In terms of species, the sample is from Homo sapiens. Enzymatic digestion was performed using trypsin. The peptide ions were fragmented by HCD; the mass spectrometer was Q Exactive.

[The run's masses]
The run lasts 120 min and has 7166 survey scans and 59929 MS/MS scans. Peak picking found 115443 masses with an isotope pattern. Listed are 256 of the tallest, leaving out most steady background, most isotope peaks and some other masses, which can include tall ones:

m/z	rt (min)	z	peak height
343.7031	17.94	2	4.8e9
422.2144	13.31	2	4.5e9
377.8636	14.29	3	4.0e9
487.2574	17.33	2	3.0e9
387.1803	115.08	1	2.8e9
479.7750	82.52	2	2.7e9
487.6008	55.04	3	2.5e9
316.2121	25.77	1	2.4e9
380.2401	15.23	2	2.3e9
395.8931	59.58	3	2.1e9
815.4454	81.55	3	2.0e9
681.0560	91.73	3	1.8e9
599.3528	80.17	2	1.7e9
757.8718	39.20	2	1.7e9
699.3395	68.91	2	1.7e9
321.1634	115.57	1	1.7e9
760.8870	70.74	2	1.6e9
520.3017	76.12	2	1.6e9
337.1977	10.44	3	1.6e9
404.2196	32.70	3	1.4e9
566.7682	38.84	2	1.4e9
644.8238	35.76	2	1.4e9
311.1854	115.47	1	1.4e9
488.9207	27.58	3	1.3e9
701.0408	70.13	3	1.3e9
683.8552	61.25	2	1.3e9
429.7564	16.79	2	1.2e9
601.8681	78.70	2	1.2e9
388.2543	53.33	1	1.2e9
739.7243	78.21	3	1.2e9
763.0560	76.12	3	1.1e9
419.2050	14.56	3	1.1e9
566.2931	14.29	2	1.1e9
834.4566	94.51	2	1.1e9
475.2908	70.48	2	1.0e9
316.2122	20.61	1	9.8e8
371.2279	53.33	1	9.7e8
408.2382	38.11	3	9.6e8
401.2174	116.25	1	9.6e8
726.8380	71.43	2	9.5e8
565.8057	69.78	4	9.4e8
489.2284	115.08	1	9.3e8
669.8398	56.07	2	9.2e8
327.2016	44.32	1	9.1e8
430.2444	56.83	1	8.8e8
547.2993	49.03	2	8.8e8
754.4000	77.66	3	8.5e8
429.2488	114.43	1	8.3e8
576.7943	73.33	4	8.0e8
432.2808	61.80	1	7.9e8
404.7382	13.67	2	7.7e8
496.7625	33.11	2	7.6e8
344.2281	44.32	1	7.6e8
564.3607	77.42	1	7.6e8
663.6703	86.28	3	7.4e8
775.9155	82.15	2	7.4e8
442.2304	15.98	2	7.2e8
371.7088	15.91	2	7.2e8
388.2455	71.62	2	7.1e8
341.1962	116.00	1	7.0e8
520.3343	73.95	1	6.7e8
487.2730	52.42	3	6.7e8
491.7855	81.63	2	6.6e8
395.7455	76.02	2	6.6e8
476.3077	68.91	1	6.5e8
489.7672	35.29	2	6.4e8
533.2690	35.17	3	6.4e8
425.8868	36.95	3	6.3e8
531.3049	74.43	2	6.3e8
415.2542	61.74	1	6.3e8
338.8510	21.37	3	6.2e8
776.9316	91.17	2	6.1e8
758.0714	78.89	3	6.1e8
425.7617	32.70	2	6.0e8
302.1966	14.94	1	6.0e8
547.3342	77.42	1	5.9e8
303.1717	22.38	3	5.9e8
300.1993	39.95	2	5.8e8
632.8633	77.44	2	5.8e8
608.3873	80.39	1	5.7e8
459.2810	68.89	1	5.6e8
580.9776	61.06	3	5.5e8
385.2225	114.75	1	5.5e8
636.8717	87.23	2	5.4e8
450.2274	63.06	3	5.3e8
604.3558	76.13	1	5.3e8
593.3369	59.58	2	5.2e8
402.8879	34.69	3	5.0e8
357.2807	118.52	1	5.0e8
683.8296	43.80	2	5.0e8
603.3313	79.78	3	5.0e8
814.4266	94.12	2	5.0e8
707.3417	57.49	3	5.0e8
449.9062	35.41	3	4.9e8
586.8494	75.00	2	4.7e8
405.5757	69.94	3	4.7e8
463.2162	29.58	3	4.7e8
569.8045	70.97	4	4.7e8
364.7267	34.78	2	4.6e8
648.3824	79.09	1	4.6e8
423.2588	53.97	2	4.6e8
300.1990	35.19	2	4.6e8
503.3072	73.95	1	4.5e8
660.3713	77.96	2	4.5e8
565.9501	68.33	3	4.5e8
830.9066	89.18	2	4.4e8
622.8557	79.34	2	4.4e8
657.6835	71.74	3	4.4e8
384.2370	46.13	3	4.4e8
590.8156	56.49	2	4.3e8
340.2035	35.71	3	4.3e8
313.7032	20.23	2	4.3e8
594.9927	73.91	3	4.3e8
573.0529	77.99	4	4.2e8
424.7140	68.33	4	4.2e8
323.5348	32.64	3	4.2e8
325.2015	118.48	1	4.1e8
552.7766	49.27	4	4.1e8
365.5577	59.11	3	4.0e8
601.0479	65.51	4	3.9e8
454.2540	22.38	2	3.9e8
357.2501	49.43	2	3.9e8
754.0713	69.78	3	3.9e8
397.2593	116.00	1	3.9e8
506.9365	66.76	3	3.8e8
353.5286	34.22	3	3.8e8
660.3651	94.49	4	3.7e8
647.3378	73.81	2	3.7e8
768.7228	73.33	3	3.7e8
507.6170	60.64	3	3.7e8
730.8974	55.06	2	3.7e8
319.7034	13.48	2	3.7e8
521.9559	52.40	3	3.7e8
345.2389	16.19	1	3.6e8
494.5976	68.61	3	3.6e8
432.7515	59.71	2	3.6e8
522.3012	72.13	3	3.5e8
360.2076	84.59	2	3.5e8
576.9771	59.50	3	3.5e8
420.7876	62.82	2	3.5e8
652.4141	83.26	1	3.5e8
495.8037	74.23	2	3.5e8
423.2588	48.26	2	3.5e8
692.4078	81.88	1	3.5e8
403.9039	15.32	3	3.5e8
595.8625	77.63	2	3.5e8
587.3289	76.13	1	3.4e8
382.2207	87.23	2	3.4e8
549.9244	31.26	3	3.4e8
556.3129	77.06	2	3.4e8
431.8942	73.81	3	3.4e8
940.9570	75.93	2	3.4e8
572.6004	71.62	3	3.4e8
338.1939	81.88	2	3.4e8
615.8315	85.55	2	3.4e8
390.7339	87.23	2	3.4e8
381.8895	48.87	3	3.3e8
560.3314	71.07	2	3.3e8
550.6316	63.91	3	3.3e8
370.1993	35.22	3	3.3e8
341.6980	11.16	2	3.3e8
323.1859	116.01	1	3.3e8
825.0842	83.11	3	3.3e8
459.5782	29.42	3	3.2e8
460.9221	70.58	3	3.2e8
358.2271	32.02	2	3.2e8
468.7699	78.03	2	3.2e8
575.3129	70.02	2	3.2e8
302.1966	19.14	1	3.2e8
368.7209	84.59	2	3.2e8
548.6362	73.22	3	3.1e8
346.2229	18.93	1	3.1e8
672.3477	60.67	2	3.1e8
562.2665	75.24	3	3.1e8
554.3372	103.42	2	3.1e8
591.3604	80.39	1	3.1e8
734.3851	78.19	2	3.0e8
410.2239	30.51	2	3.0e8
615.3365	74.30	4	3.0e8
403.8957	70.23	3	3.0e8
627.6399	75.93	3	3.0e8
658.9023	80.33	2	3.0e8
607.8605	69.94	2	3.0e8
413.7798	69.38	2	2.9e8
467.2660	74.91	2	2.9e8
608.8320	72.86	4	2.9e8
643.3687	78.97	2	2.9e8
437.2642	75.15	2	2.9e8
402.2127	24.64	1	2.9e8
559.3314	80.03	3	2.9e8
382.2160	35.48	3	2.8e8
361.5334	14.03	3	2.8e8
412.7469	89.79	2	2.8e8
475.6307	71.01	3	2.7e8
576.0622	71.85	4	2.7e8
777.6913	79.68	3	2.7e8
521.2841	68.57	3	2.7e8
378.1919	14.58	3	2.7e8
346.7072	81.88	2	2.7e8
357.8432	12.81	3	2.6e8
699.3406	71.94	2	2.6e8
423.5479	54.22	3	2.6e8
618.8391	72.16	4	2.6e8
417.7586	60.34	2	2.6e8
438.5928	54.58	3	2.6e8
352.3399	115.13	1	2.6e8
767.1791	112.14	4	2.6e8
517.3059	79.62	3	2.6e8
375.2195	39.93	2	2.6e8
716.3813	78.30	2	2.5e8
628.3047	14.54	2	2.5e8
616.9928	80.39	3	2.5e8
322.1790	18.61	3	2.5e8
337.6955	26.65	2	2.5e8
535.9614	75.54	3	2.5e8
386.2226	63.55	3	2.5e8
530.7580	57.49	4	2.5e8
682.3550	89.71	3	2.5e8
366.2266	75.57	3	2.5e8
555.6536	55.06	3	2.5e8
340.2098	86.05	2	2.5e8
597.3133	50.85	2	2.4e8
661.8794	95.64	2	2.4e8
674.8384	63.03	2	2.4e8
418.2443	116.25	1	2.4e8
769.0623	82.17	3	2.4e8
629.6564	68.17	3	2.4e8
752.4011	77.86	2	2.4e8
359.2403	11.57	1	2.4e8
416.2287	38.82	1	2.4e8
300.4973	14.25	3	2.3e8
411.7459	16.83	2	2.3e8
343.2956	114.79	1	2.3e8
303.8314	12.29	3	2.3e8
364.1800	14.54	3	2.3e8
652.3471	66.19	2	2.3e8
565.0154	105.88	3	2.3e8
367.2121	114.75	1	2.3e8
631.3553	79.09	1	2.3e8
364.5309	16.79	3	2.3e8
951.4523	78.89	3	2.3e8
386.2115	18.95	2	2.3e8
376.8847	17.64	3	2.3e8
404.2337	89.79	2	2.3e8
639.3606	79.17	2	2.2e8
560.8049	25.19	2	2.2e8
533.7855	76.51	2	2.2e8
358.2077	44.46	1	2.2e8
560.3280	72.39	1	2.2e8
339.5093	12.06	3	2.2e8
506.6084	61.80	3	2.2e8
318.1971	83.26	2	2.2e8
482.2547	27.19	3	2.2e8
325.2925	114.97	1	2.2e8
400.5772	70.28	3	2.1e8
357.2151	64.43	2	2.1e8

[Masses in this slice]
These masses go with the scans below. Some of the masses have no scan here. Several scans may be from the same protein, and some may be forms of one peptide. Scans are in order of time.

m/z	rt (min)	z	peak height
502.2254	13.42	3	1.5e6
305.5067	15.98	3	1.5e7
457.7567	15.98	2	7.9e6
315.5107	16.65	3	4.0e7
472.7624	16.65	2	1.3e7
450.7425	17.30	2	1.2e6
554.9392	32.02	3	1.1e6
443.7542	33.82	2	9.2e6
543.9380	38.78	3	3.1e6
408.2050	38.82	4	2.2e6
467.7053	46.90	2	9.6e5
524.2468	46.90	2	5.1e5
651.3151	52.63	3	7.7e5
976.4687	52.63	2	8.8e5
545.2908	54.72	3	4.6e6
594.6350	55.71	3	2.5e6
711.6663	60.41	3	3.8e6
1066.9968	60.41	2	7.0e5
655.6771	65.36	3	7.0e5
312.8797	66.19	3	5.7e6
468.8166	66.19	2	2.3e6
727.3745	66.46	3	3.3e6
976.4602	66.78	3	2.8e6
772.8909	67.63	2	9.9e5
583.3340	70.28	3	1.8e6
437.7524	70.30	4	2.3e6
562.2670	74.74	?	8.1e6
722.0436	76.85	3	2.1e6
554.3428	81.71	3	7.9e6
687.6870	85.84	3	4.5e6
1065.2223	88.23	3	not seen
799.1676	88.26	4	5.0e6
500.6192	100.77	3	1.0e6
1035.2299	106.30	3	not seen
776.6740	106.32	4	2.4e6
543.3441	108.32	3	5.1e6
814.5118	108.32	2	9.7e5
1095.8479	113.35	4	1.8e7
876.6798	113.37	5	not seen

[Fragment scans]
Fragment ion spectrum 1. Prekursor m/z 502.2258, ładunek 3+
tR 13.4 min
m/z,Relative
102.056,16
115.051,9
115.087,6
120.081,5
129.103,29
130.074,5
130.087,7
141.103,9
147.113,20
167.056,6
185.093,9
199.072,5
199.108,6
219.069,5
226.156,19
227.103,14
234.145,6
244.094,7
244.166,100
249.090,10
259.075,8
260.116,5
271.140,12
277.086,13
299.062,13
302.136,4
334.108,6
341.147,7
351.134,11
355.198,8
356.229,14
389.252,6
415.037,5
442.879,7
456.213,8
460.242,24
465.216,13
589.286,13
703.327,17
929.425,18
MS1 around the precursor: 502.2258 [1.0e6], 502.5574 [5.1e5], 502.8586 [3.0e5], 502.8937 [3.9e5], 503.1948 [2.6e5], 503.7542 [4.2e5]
Top hit: M(+15.99)EGK(+114.04)PENESEPK
Conf.: near certain, 99%
Source protein: Transcription elongation factor A protein-like 9 (TCEAL9, Q9UHQ7)
Fragment annotation:
  102.06 imm(E)
  129.10 y1-H2O
  130.09 y1-NH3
  147.11 y1
  199.11 internal PE-CO
  226.16 y2-H2O
  227.10 internal PE
  244.09 internal EN
  244.17 y2
  249.09 a2
  259.08 b2-H2O
  277.09 b2
  334.11 b3
  341.15 internal PEN
  355.20 y3-H2O
  456.21 y8-H2O^2+
  460.24 y4
  465.22 y8^2+
  589.29 y5
  703.33 y6
  929.43 y8

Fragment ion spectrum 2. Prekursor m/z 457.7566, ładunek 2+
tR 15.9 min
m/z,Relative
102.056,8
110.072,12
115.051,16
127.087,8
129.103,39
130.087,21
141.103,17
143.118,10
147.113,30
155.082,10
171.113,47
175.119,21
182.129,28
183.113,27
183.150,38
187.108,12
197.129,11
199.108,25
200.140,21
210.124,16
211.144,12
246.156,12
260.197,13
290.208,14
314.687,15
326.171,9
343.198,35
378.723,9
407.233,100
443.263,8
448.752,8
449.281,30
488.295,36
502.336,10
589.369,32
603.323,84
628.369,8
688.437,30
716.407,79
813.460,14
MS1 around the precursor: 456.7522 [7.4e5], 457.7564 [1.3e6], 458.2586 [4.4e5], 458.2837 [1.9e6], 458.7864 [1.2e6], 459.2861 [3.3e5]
Top hit: TPLDK(+114.04)AR
Conf.: near certain, 99%
Source protein: E3 ubiquitin-protein ligase HECTD1 (HECTD1, Q9ULT8)
Fragment annotation:
  171.11 a2
  175.12 y1
  183.15 internal PL-CO
  199.11 b2
  211.14 internal PL
  246.16 y2
  326.17 internal PLD
  407.23 y6^2+
  448.75 prec-H2O^2+
  488.30 y3
  603.32 y4
  716.41 y5
  813.46 y6

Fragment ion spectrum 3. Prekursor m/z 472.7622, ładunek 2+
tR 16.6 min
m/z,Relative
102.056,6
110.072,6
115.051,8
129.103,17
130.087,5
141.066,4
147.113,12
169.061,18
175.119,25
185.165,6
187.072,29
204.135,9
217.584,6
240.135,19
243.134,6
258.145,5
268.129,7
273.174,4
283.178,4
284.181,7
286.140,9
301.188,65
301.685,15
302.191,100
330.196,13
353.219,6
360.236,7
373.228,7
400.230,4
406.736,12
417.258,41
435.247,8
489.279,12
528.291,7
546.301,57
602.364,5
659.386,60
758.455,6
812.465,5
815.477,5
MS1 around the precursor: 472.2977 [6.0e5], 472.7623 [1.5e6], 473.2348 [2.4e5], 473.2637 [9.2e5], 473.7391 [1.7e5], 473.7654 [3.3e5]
Top hit: EGVLEK(+114.04)R
Conf.: near certain, 99%
Source protein: Pleckstrin homology-like domain family A member 3 (PHLDA3, Q9Y5J5) (or a close relative)
Fragment annotation:
  102.06 a1
  169.06 b2-H2O
  175.12 y1
  187.07 b2
  243.13 internal LE
  258.15 a3
  268.13 b3-H2O
  286.14 b3
  330.20 y4^2+
  400.23 y2-NH3
  417.26 y2
  528.29 y3-H2O
  546.30 y3
  659.39 y4
  758.46 y5
  815.48 y6

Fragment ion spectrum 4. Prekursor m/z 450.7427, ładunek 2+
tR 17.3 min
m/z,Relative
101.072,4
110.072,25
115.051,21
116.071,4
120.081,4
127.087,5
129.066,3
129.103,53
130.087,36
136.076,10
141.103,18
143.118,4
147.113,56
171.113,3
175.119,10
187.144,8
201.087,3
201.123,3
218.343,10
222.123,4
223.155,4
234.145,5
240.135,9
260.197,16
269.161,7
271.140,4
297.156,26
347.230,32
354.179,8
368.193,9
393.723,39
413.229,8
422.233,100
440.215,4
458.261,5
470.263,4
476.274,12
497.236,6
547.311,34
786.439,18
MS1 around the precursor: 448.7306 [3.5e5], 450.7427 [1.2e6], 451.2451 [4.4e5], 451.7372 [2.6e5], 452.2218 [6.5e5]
Top hit: (-17.03)-QK(+114.04)AESLK
Conf.: near certain, 99%
Source protein: DnaJ homolog subfamily C member 18 (DNAJC18, Q9H819)
Fragment annotation:
  101.07 imm(Q)
  129.10 y1-H2O
  130.09 y1-NH3
  147.11 y1
  260.20 y2
  347.23 y3
  354.18 b2
  458.26 y4-H2O
  476.27 y4
  547.31 y5

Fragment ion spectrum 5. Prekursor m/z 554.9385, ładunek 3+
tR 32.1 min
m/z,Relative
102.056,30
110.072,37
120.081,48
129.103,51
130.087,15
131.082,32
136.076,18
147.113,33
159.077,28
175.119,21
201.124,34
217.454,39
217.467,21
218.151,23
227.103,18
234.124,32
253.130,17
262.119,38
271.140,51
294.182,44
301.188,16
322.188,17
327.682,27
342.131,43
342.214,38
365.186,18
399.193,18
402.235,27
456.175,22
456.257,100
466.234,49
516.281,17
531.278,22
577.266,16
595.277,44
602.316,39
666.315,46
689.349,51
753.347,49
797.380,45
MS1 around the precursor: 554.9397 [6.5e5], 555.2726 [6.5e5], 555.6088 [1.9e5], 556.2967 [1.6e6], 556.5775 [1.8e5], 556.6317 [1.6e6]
Top hit: VK(+114.04)NPEDLSAETM(+15.99)AK
Conf.: near certain, 99%
Source protein: Protein phosphatase methylesterase 1 (PPME1, Q9Y570)
Fragment annotation:
  102.06 imm(E)
  129.10 y1-H2O
  130.09 y1-NH3
  147.11 y1
  201.12 y2-NH3
  218.15 y2
  301.19 y3-CH4SO
  342.13 internal PED
  342.21 b2
  365.19 y3
  399.19 b6^2+
  402.24 y4-CH4SO
  456.18 internal NPED
  456.26 b3
  466.23 y4
  531.28 y5-CH4SO
  577.27 y5-H2O
  595.28 y5
  602.32 y6-CH4SO
  666.32 y6
  689.35 y7-CH4SO
  753.35 y7
  797.38 b6

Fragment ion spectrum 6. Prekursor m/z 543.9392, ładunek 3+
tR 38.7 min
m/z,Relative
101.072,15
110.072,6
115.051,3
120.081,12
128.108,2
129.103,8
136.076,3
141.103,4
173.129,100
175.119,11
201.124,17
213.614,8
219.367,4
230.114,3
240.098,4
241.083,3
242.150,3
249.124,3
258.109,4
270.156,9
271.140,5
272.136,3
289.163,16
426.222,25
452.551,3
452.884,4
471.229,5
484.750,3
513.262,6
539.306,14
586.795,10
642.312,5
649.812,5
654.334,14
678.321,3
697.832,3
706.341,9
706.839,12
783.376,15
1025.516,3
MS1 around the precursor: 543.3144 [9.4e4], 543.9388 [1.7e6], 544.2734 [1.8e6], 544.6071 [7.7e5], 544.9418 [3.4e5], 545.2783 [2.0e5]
Top hit: SLQEFK(+114.04)EDIHNR
Conf.: near certain, 99%
Source protein: Transcription elongation factor A protein-like 9 (TCEAL9, Q9UHQ7)
Fragment annotation:
  101.07 imm(Q)
  110.07 imm(H)
  120.08 imm(F)
  173.13 a2
  175.12 y1
  201.12 b2
  213.61 y3^2+
  230.11 internal QE-CO
  240.10 internal QE-H2O
  242.15 internal LQ
  258.11 internal QE
  270.16 y4^2+
  272.14 y2-NH3
  289.16 y2
  426.22 y3
  513.26 y7^2+
  539.31 y4
  586.80 y8^2+
  642.31 y9-H2O^2+
  654.33 y5
  706.34 y10-H2O^2+
  706.84 y10-NH3^2+
  783.38 y6
  1025.52 y7

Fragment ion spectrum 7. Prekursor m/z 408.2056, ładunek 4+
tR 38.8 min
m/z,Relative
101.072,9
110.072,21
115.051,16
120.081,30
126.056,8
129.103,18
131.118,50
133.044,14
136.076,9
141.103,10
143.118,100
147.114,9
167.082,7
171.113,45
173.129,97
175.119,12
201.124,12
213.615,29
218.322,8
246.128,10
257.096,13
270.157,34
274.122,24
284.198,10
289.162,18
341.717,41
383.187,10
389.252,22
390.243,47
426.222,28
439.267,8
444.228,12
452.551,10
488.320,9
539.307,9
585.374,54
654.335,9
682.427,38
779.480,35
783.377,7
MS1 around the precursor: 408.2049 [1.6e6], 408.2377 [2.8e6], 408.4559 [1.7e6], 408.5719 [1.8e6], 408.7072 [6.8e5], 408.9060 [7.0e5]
The same neutral mass as scan 6, at another charge and at about the same time. Recurring here: scan 6's y1, y2, y3, y3^2+, y4, y4^2+, y5 and y6.
Top hit: SLQEFK(+114.04)EDIHNR
Conf.: near certain, 99%
Source protein: Transcription elongation factor A protein-like 9 (TCEAL9, Q9UHQ7)
Fragment annotation:
  101.07 imm(Q)
  110.07 imm(H)
  120.08 imm(F)
  173.13 a2
  175.12 y1
  201.12 b2
  213.62 y3^2+
  270.16 y4^2+
  289.16 y2
  383.19 y6-H2O^2+
  426.22 y3
  539.31 y4
  654.34 y5
  783.38 y6

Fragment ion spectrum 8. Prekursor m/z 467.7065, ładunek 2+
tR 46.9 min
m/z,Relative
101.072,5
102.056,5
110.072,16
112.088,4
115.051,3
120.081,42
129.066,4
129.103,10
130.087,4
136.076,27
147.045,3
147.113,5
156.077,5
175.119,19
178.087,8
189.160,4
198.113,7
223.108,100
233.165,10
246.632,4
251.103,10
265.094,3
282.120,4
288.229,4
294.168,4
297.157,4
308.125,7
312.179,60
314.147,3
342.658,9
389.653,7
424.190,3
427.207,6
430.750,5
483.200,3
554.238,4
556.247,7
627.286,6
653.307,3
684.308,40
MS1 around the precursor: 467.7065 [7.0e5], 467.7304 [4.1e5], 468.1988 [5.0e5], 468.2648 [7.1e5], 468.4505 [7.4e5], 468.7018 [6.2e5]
Top hit: SYGAEDHR
Conf.: near certain, 99%
Source protein: NADPH:adrenodoxin oxidoreductase, mitochondrial (FDXR, P22570)
Fragment annotation:
  101.07 internal GA-CO
  102.06 imm(E)
  110.07 imm(H)
  112.09 imm(R-NH3)
  129.07 internal GA
  136.08 imm(Y)
  175.12 y1
  223.11 a2
  251.10 b2
  294.17 y2-H2O
  308.13 b3
  312.18 y2
  314.15 y5^2+
  342.66 y6^2+
  424.19 y7^2+
  427.21 y3
  556.25 y4
  627.29 y5
  684.31 y6

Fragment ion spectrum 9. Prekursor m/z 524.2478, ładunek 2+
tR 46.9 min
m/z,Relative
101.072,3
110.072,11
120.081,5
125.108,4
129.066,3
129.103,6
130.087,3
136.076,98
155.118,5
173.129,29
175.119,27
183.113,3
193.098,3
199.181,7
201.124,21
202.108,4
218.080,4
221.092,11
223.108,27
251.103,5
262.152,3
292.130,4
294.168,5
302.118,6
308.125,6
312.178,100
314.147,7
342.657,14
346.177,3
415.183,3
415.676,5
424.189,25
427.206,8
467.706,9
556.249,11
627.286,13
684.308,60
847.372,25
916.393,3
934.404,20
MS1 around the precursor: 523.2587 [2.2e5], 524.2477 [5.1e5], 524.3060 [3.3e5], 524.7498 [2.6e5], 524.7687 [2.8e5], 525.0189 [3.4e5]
Compared with scan 8, this peptide measures about 113.08 Da heavier. Shared peaks include that scan's y2, y3, y4, y5, y5^2+, y6, y6^2+ and y7^2+.
Top hit: LSYGAEDHR
Conf.: near certain, 99%
Source protein: NADPH:adrenodoxin oxidoreductase, mitochondrial (FDXR, P22570)
Fragment annotation:
  101.07 internal GA-CO
  110.07 imm(H)
  129.07 internal GA
  136.08 imm(Y)
  173.13 a2
  175.12 y1
  183.11 b2-H2O
  193.10 internal YG-CO
  201.12 b2
  221.09 internal YG
  223.11 internal SY-CO
  251.10 internal SY
  292.13 internal YGA
  294.17 y2-H2O
  308.13 internal SYG
  312.18 y2
  314.15 y5^2+
  342.66 y6^2+
  346.18 b3-H2O
  415.18 y7-H2O^2+
  415.68 y7-NH3^2+
  424.19 y7^2+
  427.21 y3
  467.71 y8^2+
  556.25 y4
  627.29 y5
  684.31 y6
  847.37 y7
  916.39 y8-H2O
  934.40 y8

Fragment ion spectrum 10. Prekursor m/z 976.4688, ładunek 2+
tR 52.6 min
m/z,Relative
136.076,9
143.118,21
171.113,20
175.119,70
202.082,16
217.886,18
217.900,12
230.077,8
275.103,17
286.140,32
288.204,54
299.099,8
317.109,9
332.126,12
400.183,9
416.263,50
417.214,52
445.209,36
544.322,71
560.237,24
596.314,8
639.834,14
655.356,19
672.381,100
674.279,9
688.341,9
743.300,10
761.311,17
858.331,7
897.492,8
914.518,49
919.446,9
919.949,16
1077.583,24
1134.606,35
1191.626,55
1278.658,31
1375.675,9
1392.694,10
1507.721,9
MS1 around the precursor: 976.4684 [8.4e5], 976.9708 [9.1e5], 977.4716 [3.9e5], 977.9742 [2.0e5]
Top hit: (-17.03)-QYGLDNSGGYK(+114.04)QQQLR
Conf.: near certain, 99%
Source protein: Zinc finger-containing ubiquitin peptidase 1 (ZUP1, Q96AP4)
Fragment annotation:
  136.08 imm(Y)
  143.12 internal GL-CO
  171.11 internal GL
  175.12 y1
  202.08 internal NS
  230.08 internal DN
  275.10 b2
  286.14 internal GLD
  288.20 y2
  299.10 internal DNS-H2O
  317.11 internal DNS
  332.13 b3
  400.18 internal GLDN
  416.26 y3
  417.21 a4
  445.21 b4
  544.32 y4
  560.24 b5
  596.31 y9^2+
  639.83 y10^2+
  655.36 y5-NH3
  672.38 y5
  674.28 b6
  688.34 y11-NH3^2+
  743.30 b7-H2O
  761.31 b7
  858.33 b9-NH3
  897.49 y6-NH3
  914.52 y6
  1077.58 y7
  1134.61 y8
  1191.63 y9
  1278.66 y10
  1375.68 y11-NH3
  1392.69 y11
  1507.72 y12

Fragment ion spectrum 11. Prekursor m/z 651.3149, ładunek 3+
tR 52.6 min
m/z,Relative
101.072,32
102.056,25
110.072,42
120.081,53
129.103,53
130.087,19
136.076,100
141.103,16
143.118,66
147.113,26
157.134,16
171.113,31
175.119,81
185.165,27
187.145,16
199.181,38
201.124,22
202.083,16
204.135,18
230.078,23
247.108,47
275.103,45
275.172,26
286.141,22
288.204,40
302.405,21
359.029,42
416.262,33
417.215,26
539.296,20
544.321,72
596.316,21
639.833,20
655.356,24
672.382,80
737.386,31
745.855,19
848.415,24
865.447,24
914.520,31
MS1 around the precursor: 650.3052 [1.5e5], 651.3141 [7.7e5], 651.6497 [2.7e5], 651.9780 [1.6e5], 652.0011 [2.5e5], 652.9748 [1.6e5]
Same neutral mass as scan 10, in a different charge state and at about the same time. Shared peaks include scan 10's y1, y2, y3, y4, y5, y6, y9^2+ and y10^2+.
Top hit: (-17.03)-QYGLDNSGGYK(+114.04)QQQLR
Conf.: near certain, 99%
Source protein: Zinc finger-containing ubiquitin peptidase 1 (ZUP1, Q96AP4)
Fragment annotation:
  101.07 imm(Q)
  136.08 imm(Y)
  143.12 internal GL-CO
  171.11 internal GL
  175.12 y1
  202.08 internal NS
  230.08 internal DN
  247.11 a2
  275.10 b2
  286.14 internal GLD
  288.20 y2
  416.26 y3
  539.30 y7^2+
  544.32 y4
  596.32 y9^2+
  639.83 y10^2+
  655.36 y5-NH3
  672.38 y5
  745.86 y12-NH3^2+
  914.52 y6

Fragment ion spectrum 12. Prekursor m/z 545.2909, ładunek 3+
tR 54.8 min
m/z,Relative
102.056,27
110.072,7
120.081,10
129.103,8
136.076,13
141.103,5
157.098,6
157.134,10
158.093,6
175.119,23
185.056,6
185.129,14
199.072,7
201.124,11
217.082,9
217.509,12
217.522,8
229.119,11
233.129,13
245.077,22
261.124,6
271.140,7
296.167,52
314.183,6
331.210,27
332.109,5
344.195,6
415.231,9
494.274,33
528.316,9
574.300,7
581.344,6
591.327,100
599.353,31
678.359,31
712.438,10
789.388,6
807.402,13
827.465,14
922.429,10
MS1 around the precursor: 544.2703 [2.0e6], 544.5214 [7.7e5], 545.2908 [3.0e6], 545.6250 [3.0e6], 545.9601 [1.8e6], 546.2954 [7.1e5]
Top hit: TK(+114.04)ALALDESPYGVR
Conf.: near certain, 99%
Source protein: L-fucose dehydrogenase (HSD17B14, Q9BPX1)
Fragment annotation:
  102.06 imm(E)
  129.10 internal GV-CO
  136.08 imm(Y)
  157.10 internal GV
  157.13 internal AL-CO
  158.09 y1-NH3
  175.12 y1
  185.13 internal AL
  199.07 internal ES-H2O
  201.12 internal LD-CO
  217.08 internal ES
  229.12 internal LD
  233.13 internal PY-CO
  245.08 internal DE
  261.12 internal PY
  296.17 y5^2+
  314.18 y3-NH3
  331.21 y3
  332.11 internal DES
  344.20 b2
  415.23 b3
  494.27 y4
  528.32 b4
  574.30 y5-NH3
  581.34 b5-H2O
  591.33 y5
  599.35 b5
  678.36 y6
  712.44 b6
  789.39 y7-H2O
  807.40 y7
  827.47 b7
  922.43 y8

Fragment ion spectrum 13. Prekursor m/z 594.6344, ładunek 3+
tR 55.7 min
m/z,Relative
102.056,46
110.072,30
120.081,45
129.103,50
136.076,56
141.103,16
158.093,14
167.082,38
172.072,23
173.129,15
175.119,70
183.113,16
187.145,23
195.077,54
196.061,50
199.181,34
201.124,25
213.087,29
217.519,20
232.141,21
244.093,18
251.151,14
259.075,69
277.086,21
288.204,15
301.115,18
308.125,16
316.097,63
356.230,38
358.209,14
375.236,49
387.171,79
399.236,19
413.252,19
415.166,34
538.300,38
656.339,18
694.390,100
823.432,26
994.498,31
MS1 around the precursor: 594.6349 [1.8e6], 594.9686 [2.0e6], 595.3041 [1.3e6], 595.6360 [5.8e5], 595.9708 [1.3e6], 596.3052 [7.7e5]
Top hit: EM(+15.99)GVK(+114.04)LGNEVGYSIR
Conf.: near certain, 99%
Source protein: Pre-mRNA-splicing factor ATP-dependent RNA helicase DHX16 (DHX16, O60231)
Fragment annotation:
  102.06 a1
  136.08 imm(Y)
  158.09 y1-NH3
  172.07 internal GN
  173.13 internal SI-CO
  175.12 y1
  183.11 internal SI-H2O
  201.12 internal SI
  213.09 b2-CH4SO
  244.09 internal NE
  259.08 b2-H2O
  277.09 b2
  288.20 y2
  301.12 internal GNE
  308.13 internal GYS
  316.10 b3-H2O
  356.23 internal K(+114.04)L
  358.21 y3-NH3
  375.24 y3
  399.24 internal GVK(+114.04)
  413.25 internal K(+114.04)LG
  415.17 b4-H2O
  538.30 y4
  694.39 y6
  823.43 y7
  994.50 y9

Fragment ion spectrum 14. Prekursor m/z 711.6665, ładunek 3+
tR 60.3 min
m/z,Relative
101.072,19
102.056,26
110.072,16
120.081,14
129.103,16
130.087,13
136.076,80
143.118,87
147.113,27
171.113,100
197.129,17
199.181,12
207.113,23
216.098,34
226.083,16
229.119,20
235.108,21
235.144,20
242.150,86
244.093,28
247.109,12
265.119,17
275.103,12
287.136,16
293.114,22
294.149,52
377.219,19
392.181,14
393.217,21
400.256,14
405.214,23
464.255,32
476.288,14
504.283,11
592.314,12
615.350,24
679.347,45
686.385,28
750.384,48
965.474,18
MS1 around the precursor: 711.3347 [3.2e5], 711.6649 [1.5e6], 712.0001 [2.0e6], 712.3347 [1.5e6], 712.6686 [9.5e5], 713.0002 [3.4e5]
Top hit: GLAYVEYENESQASQAVM(+15.99)K
Conf.: near certain, 99%
Source protein: Spliceosome associated factor 3, U4/U6 recycling protein (SART3, Q15020)
Fragment annotation:
  101.07 imm(Q)
  102.06 imm(E)
  129.10 y1-H2O
  130.09 y1-NH3
  136.08 imm(Y)
  143.12 a2
  147.11 y1
  171.11 b2
  207.11 internal AY-CO
  216.10 internal SQ
  226.08 internal EN-H2O
  229.12 internal VE
  235.11 internal AY
  242.15 b3
  244.09 internal EN
  265.12 internal EY-CO
  275.10 internal EY-H2O
  287.14 internal SQA
  293.11 internal EY
  294.15 y2
  377.22 a4
  392.18 internal YVE
  393.22 y3
  400.26 y4-CH4SO
  405.21 b4
  464.26 y4
  476.29 a5
  504.28 b5
  592.31 y5
  615.35 y6-CH4SO
  679.35 y6
  686.39 y7-CH4SO
  750.38 y7
  965.47 y9

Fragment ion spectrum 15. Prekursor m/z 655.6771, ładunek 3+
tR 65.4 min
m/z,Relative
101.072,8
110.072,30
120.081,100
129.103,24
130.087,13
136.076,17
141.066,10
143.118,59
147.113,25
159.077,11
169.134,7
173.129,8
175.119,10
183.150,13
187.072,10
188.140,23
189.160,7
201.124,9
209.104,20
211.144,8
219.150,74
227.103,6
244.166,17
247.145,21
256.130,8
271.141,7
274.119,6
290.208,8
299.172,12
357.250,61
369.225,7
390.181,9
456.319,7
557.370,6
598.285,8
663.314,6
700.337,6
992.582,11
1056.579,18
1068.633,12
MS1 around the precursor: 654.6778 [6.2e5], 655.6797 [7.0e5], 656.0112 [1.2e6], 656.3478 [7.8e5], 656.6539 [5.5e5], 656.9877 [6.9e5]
Top hit: VFSSVM(+15.99)K(+114.04)PENM(+15.99)IVPIK
Conf.: very likely, 90%
Source protein: Coiled-coil domain-containing protein R3HCC1L (R3HCC1L, Q7Z5L2)
Fragment annotation:
  120.08 imm(F)
  129.10 y1-H2O
  130.09 y1-NH3
  147.11 y1
  183.15 internal PI-CO
  211.14 internal PI
  219.15 a2
  227.10 internal PE
  247.15 b2
  357.25 y3
  390.18 internal M(+15.99)K(+114.04)
  456.32 y4
  700.34 internal PENM(+15.99)IV
  992.58 y9-CH4SO
  1056.58 y9

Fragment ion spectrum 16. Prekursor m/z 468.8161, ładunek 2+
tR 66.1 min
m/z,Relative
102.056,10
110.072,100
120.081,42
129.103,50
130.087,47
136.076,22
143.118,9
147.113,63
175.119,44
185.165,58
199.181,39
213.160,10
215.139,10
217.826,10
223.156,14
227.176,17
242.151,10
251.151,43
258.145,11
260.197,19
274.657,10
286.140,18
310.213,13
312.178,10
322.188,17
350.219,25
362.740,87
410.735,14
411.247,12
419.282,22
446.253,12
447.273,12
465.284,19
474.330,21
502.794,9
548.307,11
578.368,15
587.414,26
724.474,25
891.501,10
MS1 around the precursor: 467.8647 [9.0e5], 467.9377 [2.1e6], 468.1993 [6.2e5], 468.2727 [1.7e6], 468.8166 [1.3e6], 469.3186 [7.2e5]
Top hit: VLHLTLLK
Conf.: very likely, 95%
Source protein: SMC5-SMC6 complex localization factor protein 1 (SLF1, Q9BQI6)
Fragment annotation:
  110.07 imm(H)
  129.10 y1-H2O
  130.09 y1-NH3
  147.11 y1
  185.17 a2
  199.18 internal LL-CO
  213.16 b2
  215.14 internal LT
  223.16 internal LH-CO
  227.18 internal LL
  251.15 internal LH
  260.20 y2
  350.22 b3
  362.74 y6^2+
  419.28 y7^2+
  465.28 internal LHLT
  474.33 y4
  587.41 y5
  724.47 y6

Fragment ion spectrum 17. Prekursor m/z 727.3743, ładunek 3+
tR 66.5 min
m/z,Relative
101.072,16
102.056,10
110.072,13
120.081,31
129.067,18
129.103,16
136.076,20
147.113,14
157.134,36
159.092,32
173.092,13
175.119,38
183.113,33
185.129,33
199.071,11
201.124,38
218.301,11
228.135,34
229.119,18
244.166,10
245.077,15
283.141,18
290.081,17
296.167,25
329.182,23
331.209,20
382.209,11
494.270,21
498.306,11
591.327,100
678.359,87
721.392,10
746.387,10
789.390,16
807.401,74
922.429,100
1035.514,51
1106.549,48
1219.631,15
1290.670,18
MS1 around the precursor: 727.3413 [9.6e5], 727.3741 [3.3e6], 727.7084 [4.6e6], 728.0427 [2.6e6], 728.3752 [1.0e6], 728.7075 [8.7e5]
Compared with scan 12, the neutral mass is about 546.25 Da heavier. Recurring here: that scan's y1, y3, y4, y5, y5^2+, y6, y7 and y8.
Top hit: GAVTAM(+15.99)TK(+114.04)ALALDESPYGVR
Conf.: near certain, 99%
Source protein: L-fucose dehydrogenase (HSD17B14, Q9BPX1)
Fragment annotation:
  101.07 a2
  102.06 imm(E)
  129.07 b2
  136.08 imm(Y)
  157.13 internal AL-CO
  173.09 internal TA
  175.12 y1
  183.11 internal VT-H2O
  185.13 internal AL
  201.12 internal VT
  228.14 b3
  229.12 internal LD
  245.08 internal DE
  296.17 y5^2+
  329.18 b4
  331.21 y3
  382.21 b5-H2O
  494.27 y4
  498.31 internal K(+114.04)ALA
  591.33 y5
  678.36 y6
  789.39 y7-H2O
  807.40 y7
  922.43 y8
  1035.51 y9
  1106.55 y10
  1219.63 y11
  1290.67 y12

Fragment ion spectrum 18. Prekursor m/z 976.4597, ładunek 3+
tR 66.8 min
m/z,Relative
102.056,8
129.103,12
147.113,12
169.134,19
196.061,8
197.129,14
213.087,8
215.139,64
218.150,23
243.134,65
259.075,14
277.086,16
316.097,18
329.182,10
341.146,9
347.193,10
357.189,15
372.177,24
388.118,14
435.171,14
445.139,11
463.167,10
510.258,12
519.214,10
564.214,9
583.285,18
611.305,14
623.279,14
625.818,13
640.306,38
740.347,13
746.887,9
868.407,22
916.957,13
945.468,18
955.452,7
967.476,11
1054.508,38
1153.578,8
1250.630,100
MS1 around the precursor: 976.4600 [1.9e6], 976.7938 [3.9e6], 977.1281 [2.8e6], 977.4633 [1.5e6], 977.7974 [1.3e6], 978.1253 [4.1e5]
Top hit: LEEM(+15.99)GFTDVGPENK(+114.04)PVSVQETYEAK
Conf.: near certain, 99%
Source protein: Septin-10 (SEPTIN10, Q9P0V9)
Fragment annotation:
  102.06 imm(E)
  129.10 y1-H2O
  147.11 y1
  169.13 internal PV-CO
  197.13 internal PV
  215.14 a2
  218.15 y2
  243.13 b2
  259.08 internal EM(+15.99)-H2O
  277.09 internal EM(+15.99)
  329.18 y3-H2O
  341.15 internal PEN
  347.19 y3
  357.19 internal NK(+114.04)
  372.18 b3
  510.26 y4
  519.21 b4
  583.29 internal PENK(+114.04)
  611.31 y5
  625.82 y11^2+
  740.35 y6
  746.89 y12^2+
  868.41 y7
  916.96 y15^2+
  945.47 y16^2+
  967.48 y8
  1054.51 y9
  1153.58 y10
  1250.63 y11

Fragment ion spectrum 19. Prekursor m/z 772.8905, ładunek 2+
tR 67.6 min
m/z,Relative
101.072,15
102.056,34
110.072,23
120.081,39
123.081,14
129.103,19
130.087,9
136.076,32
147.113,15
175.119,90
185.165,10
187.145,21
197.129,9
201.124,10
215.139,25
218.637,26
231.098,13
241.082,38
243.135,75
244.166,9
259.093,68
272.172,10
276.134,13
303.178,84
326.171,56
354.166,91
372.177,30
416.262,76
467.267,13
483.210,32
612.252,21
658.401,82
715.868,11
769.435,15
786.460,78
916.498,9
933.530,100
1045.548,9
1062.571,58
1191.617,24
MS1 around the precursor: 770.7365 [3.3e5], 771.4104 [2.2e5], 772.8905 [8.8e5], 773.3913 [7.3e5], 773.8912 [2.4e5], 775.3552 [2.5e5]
Top hit: (-17.03)-QEIEEFQK(+114.04)LQR
Conf.: near certain, 99%
Source protein: Zinc finger-containing ubiquitin peptidase 1 (ZUP1, Q96AP4)
Fragment annotation:
  101.07 imm(Q)
  102.06 imm(E)
  120.08 imm(F)
  175.12 y1
  215.14 internal EI-CO
  231.10 internal EE-CO
  241.08 b2
  243.14 internal EI
  259.09 internal EE
  276.13 internal FQ
  303.18 y2
  326.17 a3
  354.17 b3
  372.18 internal EIE
  416.26 y3
  467.27 y6^2+
  483.21 b4
  612.25 b5
  658.40 y4
  769.44 y5-NH3
  786.46 y5
  916.50 y6-NH3
  933.53 y6
  1045.55 y7-NH3
  1062.57 y7
  1191.62 y8

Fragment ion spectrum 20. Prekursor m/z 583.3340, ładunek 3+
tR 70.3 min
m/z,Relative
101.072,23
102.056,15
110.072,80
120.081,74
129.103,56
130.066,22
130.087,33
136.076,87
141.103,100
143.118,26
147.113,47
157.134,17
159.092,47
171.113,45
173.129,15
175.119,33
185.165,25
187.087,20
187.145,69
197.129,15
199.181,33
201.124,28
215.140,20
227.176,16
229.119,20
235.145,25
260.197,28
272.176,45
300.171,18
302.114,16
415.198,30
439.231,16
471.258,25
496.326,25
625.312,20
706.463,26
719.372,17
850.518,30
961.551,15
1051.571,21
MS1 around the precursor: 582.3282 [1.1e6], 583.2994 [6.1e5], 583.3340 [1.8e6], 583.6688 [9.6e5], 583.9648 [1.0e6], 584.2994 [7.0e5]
Top hit: IWDLK(+114.04)QGSPIHVLK
Conf.: near certain, 99%
Source protein: Angio-associated migratory cell protein (AAMP, Q13685)
Fragment annotation:
  101.07 imm(Q)
  110.07 imm(H)
  129.10 y1-H2O
  130.09 y1-NH3
  147.11 y1
  159.09 imm(W)
  260.20 y2
  272.18 a2
  300.17 b2
  415.20 b3
  471.26 internal DLK(+114.04)
  496.33 y4
  706.46 y6
  850.52 y8
  961.55 y9-NH3

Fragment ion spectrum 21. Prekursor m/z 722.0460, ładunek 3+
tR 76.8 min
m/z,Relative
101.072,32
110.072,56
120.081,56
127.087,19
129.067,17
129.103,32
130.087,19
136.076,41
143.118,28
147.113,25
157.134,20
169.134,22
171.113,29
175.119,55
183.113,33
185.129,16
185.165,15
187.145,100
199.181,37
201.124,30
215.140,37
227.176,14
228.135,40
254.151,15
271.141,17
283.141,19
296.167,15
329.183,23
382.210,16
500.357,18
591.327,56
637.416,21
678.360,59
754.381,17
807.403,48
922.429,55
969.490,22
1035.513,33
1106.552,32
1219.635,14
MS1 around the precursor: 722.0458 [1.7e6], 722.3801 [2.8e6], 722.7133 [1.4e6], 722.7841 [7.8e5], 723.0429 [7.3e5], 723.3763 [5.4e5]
Against scan 17, this peptide measures about 15.98 Da lighter. Shared peaks include that scan's y5, y5^2+, y6, y7, y8, y9, y10 and y11.
Top hit: GAVTAMTK(+114.04)ALALDESPYGVR
Conf.: very likely, 90%
Source protein: L-fucose dehydrogenase (HSD17B14, Q9BPX1)
Fragment annotation:
  101.07 a2
  129.07 b2
  136.08 imm(Y)
  143.12 internal AV-CO
  157.13 internal AL-CO
  171.11 internal AV
  175.12 y1
  183.11 internal VT-H2O
  185.13 internal AL
  201.12 internal VT
  228.14 b3
  296.17 y5^2+
  329.18 b4
  382.21 b5-H2O
  591.33 y5
  678.36 y6
  807.40 y7
  922.43 y8
  1035.51 y9
  1106.55 y10
  1219.64 y11

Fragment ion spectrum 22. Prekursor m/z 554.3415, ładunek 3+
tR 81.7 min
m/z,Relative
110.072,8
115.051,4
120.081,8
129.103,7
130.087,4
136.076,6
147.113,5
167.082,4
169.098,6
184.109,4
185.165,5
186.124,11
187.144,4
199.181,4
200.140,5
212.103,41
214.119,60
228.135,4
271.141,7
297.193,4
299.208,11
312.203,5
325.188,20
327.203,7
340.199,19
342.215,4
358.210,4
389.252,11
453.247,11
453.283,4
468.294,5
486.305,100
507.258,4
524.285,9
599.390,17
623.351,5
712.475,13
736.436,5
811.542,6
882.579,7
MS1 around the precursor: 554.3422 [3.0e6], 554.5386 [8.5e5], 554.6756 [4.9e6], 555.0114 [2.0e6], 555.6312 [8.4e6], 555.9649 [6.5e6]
Top hit: GGVLPNIQAVLLPK(+114.04)K
Conf.: near certain, 99%
Source protein: Histone H2A type 1-D (H2AC7, P20671) (or a close relative)
Fragment annotation:
  115.05 b2
  129.10 y1-H2O
  130.09 y1-NH3
  147.11 y1
  184.11 internal PN-CO
  186.12 a3
  200.14 internal NI-CO
  212.10 internal PN
  214.12 b3
  228.14 internal NI
  299.21 a4
  312.20 internal PK(+114.04)-CO
  325.19 internal LPN
  327.20 b4
  340.20 internal PK(+114.04)
  389.25 y2
  453.25 internal PNIQ
  453.28 internal LPK(+114.04)
  468.29 y3-H2O
  486.31 y3
  524.29 internal PNIQA
  599.39 y4
  623.35 internal PNIQAV
  712.48 y5
  811.54 y6
  882.58 y7

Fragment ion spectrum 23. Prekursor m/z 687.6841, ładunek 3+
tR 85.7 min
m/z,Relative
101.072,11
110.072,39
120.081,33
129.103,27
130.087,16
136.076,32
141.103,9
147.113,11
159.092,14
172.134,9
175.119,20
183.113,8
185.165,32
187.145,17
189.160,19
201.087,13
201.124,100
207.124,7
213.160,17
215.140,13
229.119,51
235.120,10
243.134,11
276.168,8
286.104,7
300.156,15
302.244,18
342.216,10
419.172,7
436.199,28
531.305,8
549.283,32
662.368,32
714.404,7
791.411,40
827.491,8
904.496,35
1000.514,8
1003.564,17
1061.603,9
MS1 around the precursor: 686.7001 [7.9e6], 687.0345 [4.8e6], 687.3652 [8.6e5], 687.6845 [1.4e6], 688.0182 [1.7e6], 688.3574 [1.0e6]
Top hit: DLAEQC(+57.02)VK(+114.04)VLELIC(+57.02)TR
Conf.: very likely, 90%
Source protein: E3 ubiquitin-protein ligase HECTD1 (HECTD1, Q9ULT8)
Fragment annotation:
  101.07 imm(Q)
  175.12 y1
  185.17 internal VL-CO
  201.09 internal AE
  201.12 a2
  213.16 internal VL
  215.14 internal LE-CO
  229.12 b2
  243.13 internal LE
  276.17 y2
  300.16 b3
  342.22 internal VK(+114.04)
  419.17 y3-NH3
  436.20 y3
  549.28 y4
  662.37 y5
  791.41 y6
  904.50 y7
  1003.56 y8

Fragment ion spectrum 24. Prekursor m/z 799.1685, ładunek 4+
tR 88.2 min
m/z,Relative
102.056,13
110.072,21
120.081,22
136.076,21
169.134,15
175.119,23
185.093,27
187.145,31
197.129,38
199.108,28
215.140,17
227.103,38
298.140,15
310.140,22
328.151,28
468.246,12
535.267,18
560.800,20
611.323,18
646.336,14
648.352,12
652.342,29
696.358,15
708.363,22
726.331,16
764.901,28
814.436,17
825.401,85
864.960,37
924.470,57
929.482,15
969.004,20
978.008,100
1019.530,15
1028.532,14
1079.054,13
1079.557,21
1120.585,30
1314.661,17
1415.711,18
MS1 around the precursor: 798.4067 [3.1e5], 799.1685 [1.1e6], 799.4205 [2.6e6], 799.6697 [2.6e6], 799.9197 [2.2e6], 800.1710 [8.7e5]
Top hit: VPAEGLEEVLTTPETVLTGHTEK(+114.04)IC(+57.02)SLR
Conf.: near certain, 98%
Source protein: Coronin-7 (CORO7, P57737)
Fragment annotation:
  102.06 imm(E)
  110.07 imm(H)
  169.13 a2
  175.12 y1
  187.15 internal LT-CO
  197.13 b2
  199.11 internal TP
  215.14 internal LT
  227.10 internal PE
  298.14 internal PAE
  310.14 internal TPE-H2O
  328.15 internal TPE
  468.25 internal PAEGL
  535.27 y4
  560.80 y8^2+
  648.35 y5
  652.34 y16^3+
  696.36 b7
  708.36 y11^2+
  764.90 y12^2+
  814.44 y13^2+
  825.40 b8
  864.96 y14^2+
  924.47 b9
  929.48 y15^2+
  969.00 y16-H2O^2+
  978.01 y16^2+
  1019.53 y7
  1028.53 y17^2+
  1079.05 y18^2+
  1079.56 y18^2+ iso1
  1120.59 y8
  1314.66 y10
  1415.71 y11

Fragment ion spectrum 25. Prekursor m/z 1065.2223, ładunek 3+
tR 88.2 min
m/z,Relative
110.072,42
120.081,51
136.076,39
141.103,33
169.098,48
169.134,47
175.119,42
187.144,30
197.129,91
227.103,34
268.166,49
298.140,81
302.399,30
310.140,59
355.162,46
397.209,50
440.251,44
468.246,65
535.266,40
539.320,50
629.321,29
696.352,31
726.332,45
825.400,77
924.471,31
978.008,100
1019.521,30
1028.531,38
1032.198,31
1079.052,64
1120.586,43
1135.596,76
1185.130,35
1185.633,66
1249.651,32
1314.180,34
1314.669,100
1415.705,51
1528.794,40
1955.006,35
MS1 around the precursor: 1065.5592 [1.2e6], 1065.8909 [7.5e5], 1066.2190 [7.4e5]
The same neutral mass as scan 24, at another charge and at about the same time. Shared peaks include scan 24's y1, y4, y8, y10, y11, y16^2+, y17^2+ and y18^2+.
Top hit: VPAEGLEEVLTTPETVLTGHTEK(+114.04)IC(+57.02)SLR
Conf.: near certain, 99%
Source protein: Coronin-7 (CORO7, P57737)
Fragment annotation:
  110.07 imm(H)
  141.10 internal PA-CO
  169.10 internal PA
  169.13 a2
  175.12 y1
  197.13 b2
  227.10 internal PE
  268.17 b3
  298.14 internal PAE
  355.16 internal PAEG
  397.21 b4
  468.25 internal PAEGL
  535.27 y4
  629.32 y9^2+
  696.35 b7
  825.40 b8
  924.47 b9
  978.01 y16^2+
  1028.53 y17^2+
  1032.20 y27^3+
  1079.05 y18^2+
  1120.59 y8
  1135.60 y19^2+
  1185.13 y20^2+
  1185.63 y20^2+ iso1
  1249.65 y21^2+
  1314.18 y22^2+
  1314.67 y10
  1415.71 y11
  1528.79 y12
  1955.01 y16

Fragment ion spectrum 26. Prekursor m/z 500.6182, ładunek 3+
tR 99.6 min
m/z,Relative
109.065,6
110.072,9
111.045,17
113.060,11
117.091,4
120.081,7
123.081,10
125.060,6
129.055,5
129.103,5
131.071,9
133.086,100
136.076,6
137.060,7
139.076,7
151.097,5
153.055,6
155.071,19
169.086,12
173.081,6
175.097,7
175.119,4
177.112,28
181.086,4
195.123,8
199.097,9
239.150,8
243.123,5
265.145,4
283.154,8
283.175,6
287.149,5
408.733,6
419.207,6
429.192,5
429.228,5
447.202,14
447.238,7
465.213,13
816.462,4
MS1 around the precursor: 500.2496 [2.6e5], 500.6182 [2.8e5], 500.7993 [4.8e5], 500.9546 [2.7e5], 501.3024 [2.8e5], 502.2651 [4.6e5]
Top hit: none found

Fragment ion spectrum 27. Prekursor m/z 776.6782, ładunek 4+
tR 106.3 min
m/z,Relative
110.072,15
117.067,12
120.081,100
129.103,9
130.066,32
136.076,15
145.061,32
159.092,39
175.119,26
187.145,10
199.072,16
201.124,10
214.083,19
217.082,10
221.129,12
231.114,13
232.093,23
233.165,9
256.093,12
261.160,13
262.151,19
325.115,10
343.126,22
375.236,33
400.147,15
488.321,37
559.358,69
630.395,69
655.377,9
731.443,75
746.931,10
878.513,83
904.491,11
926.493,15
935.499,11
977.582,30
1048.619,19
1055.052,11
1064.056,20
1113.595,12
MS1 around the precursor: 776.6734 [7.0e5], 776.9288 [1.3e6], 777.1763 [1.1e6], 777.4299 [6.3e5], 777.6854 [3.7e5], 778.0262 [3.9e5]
Top hit: SGSEGPVLLLLHGGGHSALSWAVFTAAIISR
Conf.: very likely, 90%
Source protein: Protein phosphatase methylesterase 1 (PPME1, Q9Y570)
Fragment annotation:
  110.07 imm(H)
  117.07 a2
  120.08 imm(F)
  145.06 b2
  159.09 imm(W)
  175.12 y1
  199.07 internal SE-H2O
  201.12 internal LS
  214.08 b3-H2O
  217.08 internal SE
  232.09 b3
  262.15 y2
  343.13 b4-H2O
  375.24 y3
  400.15 b5-H2O
  488.32 y4
  559.36 y5
  630.40 y6
  731.44 y7
  878.51 y8
  926.49 b20-H2O^2+
  935.50 b20^2+
  977.58 y9
  1048.62 y10
  1055.05 b22-H2O^2+
  1064.06 b22^2+
  1113.60 b23^2+

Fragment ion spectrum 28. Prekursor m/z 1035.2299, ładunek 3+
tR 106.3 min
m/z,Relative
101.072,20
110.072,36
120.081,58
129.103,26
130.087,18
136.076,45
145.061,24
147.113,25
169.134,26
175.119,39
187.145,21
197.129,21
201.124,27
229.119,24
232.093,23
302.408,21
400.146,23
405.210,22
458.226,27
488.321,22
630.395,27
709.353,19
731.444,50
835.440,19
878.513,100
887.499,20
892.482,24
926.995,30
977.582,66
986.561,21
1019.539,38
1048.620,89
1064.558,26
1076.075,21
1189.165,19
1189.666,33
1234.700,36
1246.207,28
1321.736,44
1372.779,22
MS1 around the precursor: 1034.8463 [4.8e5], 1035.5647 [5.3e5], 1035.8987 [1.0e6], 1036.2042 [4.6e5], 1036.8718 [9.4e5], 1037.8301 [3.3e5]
The same neutral mass as scan 27, in a different charge state and at about the same time. Recurring here: that scan's b3, y1, y4, y6, y7, y8, y9 and y10.
Top hit: SGSEGPVLLLLHGGGHSALSWAVFTAAIISR
Conf.: near certain, 99%
Source protein: Protein phosphatase methylesterase 1 (PPME1, Q9Y570)
Fragment annotation:
  110.07 imm(H)
  120.08 imm(F)
  145.06 b2
  169.13 internal PV-CO
  175.12 y1
  197.13 internal PV
  201.12 internal LS
  232.09 b3
  400.15 b5-H2O
  488.32 y4
  630.40 y6
  709.35 b8-H2O
  731.44 y7
  835.44 b18^2+
  878.51 y8
  977.58 y9
  1019.54 y20^2+
  1048.62 y10
  1076.08 y21^2+
  1189.17 y23^2+
  1189.67 y23^2+ iso1
  1234.70 y11
  1321.74 y12

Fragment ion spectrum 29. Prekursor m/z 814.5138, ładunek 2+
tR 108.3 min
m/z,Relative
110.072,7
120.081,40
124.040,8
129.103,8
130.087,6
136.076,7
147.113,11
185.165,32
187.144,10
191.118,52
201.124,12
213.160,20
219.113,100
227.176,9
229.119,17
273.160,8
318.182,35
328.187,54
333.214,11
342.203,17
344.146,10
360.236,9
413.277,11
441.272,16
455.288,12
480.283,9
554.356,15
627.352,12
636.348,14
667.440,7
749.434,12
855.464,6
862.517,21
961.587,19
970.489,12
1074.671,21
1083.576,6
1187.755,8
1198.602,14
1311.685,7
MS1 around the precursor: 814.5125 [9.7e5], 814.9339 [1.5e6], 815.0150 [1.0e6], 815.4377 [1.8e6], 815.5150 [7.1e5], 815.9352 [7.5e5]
Top hit: LVDLLLVLLFEGRK
Conf.: near certain, 99%
Source protein: E3 ubiquitin-protein ligase HECTD1 (HECTD1, Q9ULT8)
Fragment annotation:
  120.08 imm(F)
  129.10 y1-H2O
  130.09 y1-NH3
  147.11 y1
  185.17 a2
  201.12 internal DL-CO
  213.16 b2
  227.18 internal LL
  229.12 internal DL
  328.19 b3
  342.20 internal DLL
  360.24 y3
  413.28 a4
  441.27 b4
  455.29 internal DLLL
  554.36 b5
  636.35 y5
  667.44 b6
  749.43 y6
  862.52 y7
  961.59 y8
  1074.67 y9
  1187.76 y10
Probable co-eluting peptide: AFVLDIDLDFFSVK (2+, m/z 814.94): b2 219.11, b3 318.18, y3 333.21, y4 480.28, y5 627.35, y7 855.46, y8 970.49, y9 1083.58, y10 1198.60, y11 1311.69

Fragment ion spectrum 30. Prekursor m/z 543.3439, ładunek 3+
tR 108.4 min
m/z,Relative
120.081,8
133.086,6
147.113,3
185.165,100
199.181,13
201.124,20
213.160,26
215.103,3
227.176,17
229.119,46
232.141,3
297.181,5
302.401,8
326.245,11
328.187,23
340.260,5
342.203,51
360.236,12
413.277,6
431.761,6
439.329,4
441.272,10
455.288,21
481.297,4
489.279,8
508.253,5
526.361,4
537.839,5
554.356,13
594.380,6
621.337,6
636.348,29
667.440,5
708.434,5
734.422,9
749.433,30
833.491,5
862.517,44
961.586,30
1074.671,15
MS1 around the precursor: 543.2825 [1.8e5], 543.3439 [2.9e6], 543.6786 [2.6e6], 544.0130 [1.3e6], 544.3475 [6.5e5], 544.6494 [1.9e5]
The same neutral mass as scan 29, at another charge and at about the same time. The peaks in common include scan 29's b6, y1, y3, y5, y6, y7, y8 and y9.
Top hit: LVDLLLVLLFEGRK
Conf.: near certain, 99%
Source protein: E3 ubiquitin-protein ligase HECTD1 (HECTD1, Q9ULT8)
Fragment annotation:
  120.08 imm(F)
  147.11 y1
  185.17 a2
  199.18 internal LL-CO
  201.12 internal DL-CO
  213.16 b2
  215.10 internal VD
  227.18 internal LL
  229.12 internal DL
  326.25 internal LLV
  328.19 b3
  340.26 internal LLL
  342.20 internal DLL
  360.24 y3
  413.28 a4
  431.76 y7^2+
  439.33 internal LLLV
  441.27 b4
  455.29 internal DLLL
  481.30 y8^2+
  489.28 y4
  526.36 a5
  537.84 y9^2+
  554.36 b5
  594.38 y10^2+
  636.35 y5
  667.44 b6
  708.43 y12^2+
  749.43 y6
  862.52 y7
  961.59 y8
  1074.67 y9

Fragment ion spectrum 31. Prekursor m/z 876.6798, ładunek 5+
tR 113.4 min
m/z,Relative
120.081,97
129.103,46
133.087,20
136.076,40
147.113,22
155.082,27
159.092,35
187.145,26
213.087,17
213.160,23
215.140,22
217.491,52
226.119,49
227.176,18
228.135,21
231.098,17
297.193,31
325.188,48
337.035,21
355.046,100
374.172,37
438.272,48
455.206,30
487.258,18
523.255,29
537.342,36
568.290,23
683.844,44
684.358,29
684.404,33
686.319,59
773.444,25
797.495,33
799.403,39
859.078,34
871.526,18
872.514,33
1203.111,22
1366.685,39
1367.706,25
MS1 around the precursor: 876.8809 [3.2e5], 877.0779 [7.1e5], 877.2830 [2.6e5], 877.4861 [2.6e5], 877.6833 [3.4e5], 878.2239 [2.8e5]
Top hit: ETPFELIEALLKYIETLNVPGAVLVFLPGWNLIYTM(+15.99)QK
Conf.: toss-up, 60%
Source protein: ATP-dependent RNA helicase A (DHX9, Q08211), if the peptide is right
Fragment annotation:
  120.08 imm(F)
  129.10 y1-H2O
  136.08 imm(Y)
  147.11 y1
  159.09 imm(W)
  213.09 b2-H2O
  226.12 internal PGA
  228.14 internal GAV
  231.10 b2
  325.19 internal VPGA
  374.17 internal PFE
  438.27 internal PGAVL
  455.21 internal PGWN
  487.26 internal PFEL
  523.26 y4
  537.34 internal PGAVLV
  568.29 internal PGWNL
  683.84 y11^2+
  686.32 y5
  799.40 y6
  1366.69 y11

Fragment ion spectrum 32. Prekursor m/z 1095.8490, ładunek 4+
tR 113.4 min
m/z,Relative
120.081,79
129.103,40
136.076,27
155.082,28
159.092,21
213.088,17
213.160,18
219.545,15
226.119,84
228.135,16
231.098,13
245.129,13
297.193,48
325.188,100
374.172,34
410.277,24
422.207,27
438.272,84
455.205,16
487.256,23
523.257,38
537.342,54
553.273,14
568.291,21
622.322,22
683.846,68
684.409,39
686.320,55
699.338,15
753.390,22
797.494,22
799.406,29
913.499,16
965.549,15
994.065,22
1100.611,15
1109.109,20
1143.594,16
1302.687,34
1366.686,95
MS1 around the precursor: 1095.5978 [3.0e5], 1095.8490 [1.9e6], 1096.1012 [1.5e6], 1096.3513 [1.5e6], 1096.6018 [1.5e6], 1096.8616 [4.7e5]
Top hit: ETPFELIEALLKYIETLNVPGAVLVFLPGWNLIYTM(+15.99)QK with an M+1 precursor
Conf.: toss-up, 60%
Source protein: ATP-dependent RNA helicase A (DHX9, Q08211), if the peptide is right
Fragment annotation:
  120.08 imm(F)
  129.10 y1-H2O
  136.08 imm(Y)
  159.09 imm(W)
  213.09 b2-H2O
  226.12 internal PGA
  228.14 internal GAV
  231.10 b2
  325.19 internal VPGA
  374.17 internal PFE
  422.21 y3
  438.27 internal PGAVL
  455.21 internal PGWN
  487.26 internal PFEL
  523.26 y4
  537.34 internal PGAVLV
  568.29 internal PGWNL
  622.32 y5-CH4SO
  683.85 y11^2+
  686.32 y5
  699.34 b6-H2O
  799.41 y6
  1109.11 b19^2+
  1143.59 b10
  1302.69 y11-CH4SO
  1366.69 y11

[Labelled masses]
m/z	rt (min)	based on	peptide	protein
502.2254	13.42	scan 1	M(+15.99)EGK(+114.04)PENESEPK	TCEAL9
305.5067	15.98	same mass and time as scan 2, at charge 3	TPLDK(+114.04)AR	HECTD1
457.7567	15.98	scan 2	TPLDK(+114.04)AR	HECTD1
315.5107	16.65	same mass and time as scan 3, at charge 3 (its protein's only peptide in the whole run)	EGVLEK(+114.04)R	PHLDA3 (or a close relative) (rests on one peptide)
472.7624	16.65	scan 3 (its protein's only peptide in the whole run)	EGVLEK(+114.04)R	PHLDA3 (or a close relative) (rests on one peptide)
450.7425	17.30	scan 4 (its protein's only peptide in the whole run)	(-17.03)-QK(+114.04)AESLK	DNAJC18 (rests on one peptide)
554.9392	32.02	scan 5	VK(+114.04)NPEDLSAETM(+15.99)AK	PPME1
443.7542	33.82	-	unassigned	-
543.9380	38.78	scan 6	SLQEFK(+114.04)EDIHNR	TCEAL9
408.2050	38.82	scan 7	SLQEFK(+114.04)EDIHNR	TCEAL9
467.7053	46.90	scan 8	SYGAEDHR	FDXR
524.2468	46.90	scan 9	LSYGAEDHR	FDXR
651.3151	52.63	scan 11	(-17.03)-QYGLDNSGGYK(+114.04)QQQLR	ZUP1
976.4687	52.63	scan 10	(-17.03)-QYGLDNSGGYK(+114.04)QQQLR	ZUP1
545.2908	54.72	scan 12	TK(+114.04)ALALDESPYGVR	HSD17B14
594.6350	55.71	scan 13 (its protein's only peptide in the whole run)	EM(+15.99)GVK(+114.04)LGNEVGYSIR	DHX16 (rests on one peptide)
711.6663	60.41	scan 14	GLAYVEYENESQASQAVM(+15.99)K	SART3
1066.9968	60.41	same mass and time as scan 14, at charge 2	GLAYVEYENESQASQAVM(+15.99)K	SART3
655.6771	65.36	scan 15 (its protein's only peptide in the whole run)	VFSSVM(+15.99)K(+114.04)PENM(+15.99)IVPIK	R3HCC1L (rests on one peptide)
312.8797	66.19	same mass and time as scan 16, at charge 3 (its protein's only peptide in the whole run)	VLHLTLLK	SLF1 (rests on one peptide)
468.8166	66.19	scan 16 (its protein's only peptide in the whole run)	VLHLTLLK	SLF1 (rests on one peptide)
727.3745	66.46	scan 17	GAVTAM(+15.99)TK(+114.04)ALALDESPYGVR	HSD17B14
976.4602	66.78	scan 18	LEEM(+15.99)GFTDVGPENK(+114.04)PVSVQETYEAK	SEPTIN10
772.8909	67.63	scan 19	(-17.03)-QEIEEFQK(+114.04)LQR	ZUP1
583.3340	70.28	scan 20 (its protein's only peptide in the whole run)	IWDLK(+114.04)QGSPIHVLK	AAMP (rests on one peptide)
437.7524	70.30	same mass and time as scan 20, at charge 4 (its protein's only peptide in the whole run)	IWDLK(+114.04)QGSPIHVLK	AAMP (rests on one peptide)
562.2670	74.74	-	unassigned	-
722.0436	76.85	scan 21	GAVTAMTK(+114.04)ALALDESPYGVR	HSD17B14
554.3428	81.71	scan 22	GGVLPNIQAVLLPK(+114.04)K	H2AC7 (or a close relative)
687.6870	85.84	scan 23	DLAEQC(+57.02)VK(+114.04)VLELIC(+57.02)TR	HECTD1
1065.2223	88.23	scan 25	VPAEGLEEVLTTPETVLTGHTEK(+114.04)IC(+57.02)SLR	CORO7
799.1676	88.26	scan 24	VPAEGLEEVLTTPETVLTGHTEK(+114.04)IC(+57.02)SLR	CORO7
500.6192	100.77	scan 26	unassigned	-
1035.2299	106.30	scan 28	SGSEGPVLLLLHGGGHSALSWAVFTAAIISR	PPME1
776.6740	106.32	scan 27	SGSEGPVLLLLHGGGHSALSWAVFTAAIISR	PPME1
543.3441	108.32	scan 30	LVDLLLVLLFEGRK	HECTD1
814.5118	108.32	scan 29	LVDLLLVLLFEGRK	HECTD1
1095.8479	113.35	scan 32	ETPFELIEALLKYIETLNVPGAVLVFLPGWNLIYTM(+15.99)QK with an M+1 precursor (uncertain)	DHX9, if the peptide is right
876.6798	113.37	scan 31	ETPFELIEALLKYIETLNVPGAVLVFLPGWNLIYTM(+15.99)QK (uncertain)	DHX9, if the peptide is right

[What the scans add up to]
- Scans 1, 6 and 7: 2 peptides of Transcription elongation factor A protein-like 9 (TCEAL9, Q9UHQ7). These scans cover residues 7-18 and 52-63 of its 104 residues.
- Scans 2, 23, 29 and 30: 3 peptides of E3 ubiquitin-protein ligase HECTD1 (HECTD1, Q9ULT8). These scans cover residues 118-133, 323-336 and 462-468 of its 2610 residues.
- Scans 5, 27 and 28: 2 peptides of Protein phosphatase methylesterase 1 (PPME1, Q9Y570). These scans cover residues 72-102 and 120-133 of its 386 residues.
- Scans 8 and 9: 2 peptides of NADPH:adrenodoxin oxidoreductase, mitochondrial (FDXR, P22570). These scans cover residues 131-139 of its 491 residues.
- Scans 10, 11 and 19: 2 peptides of Zinc finger-containing ubiquitin peptidase 1 (ZUP1, Q96AP4). These scans cover residues 255-281 of its 578 residues.
- Scans 12, 17 and 21: 2 peptides of L-fucose dehydrogenase (HSD17B14, Q9BPX1). These scans cover residues 159-178 of its 270 residues.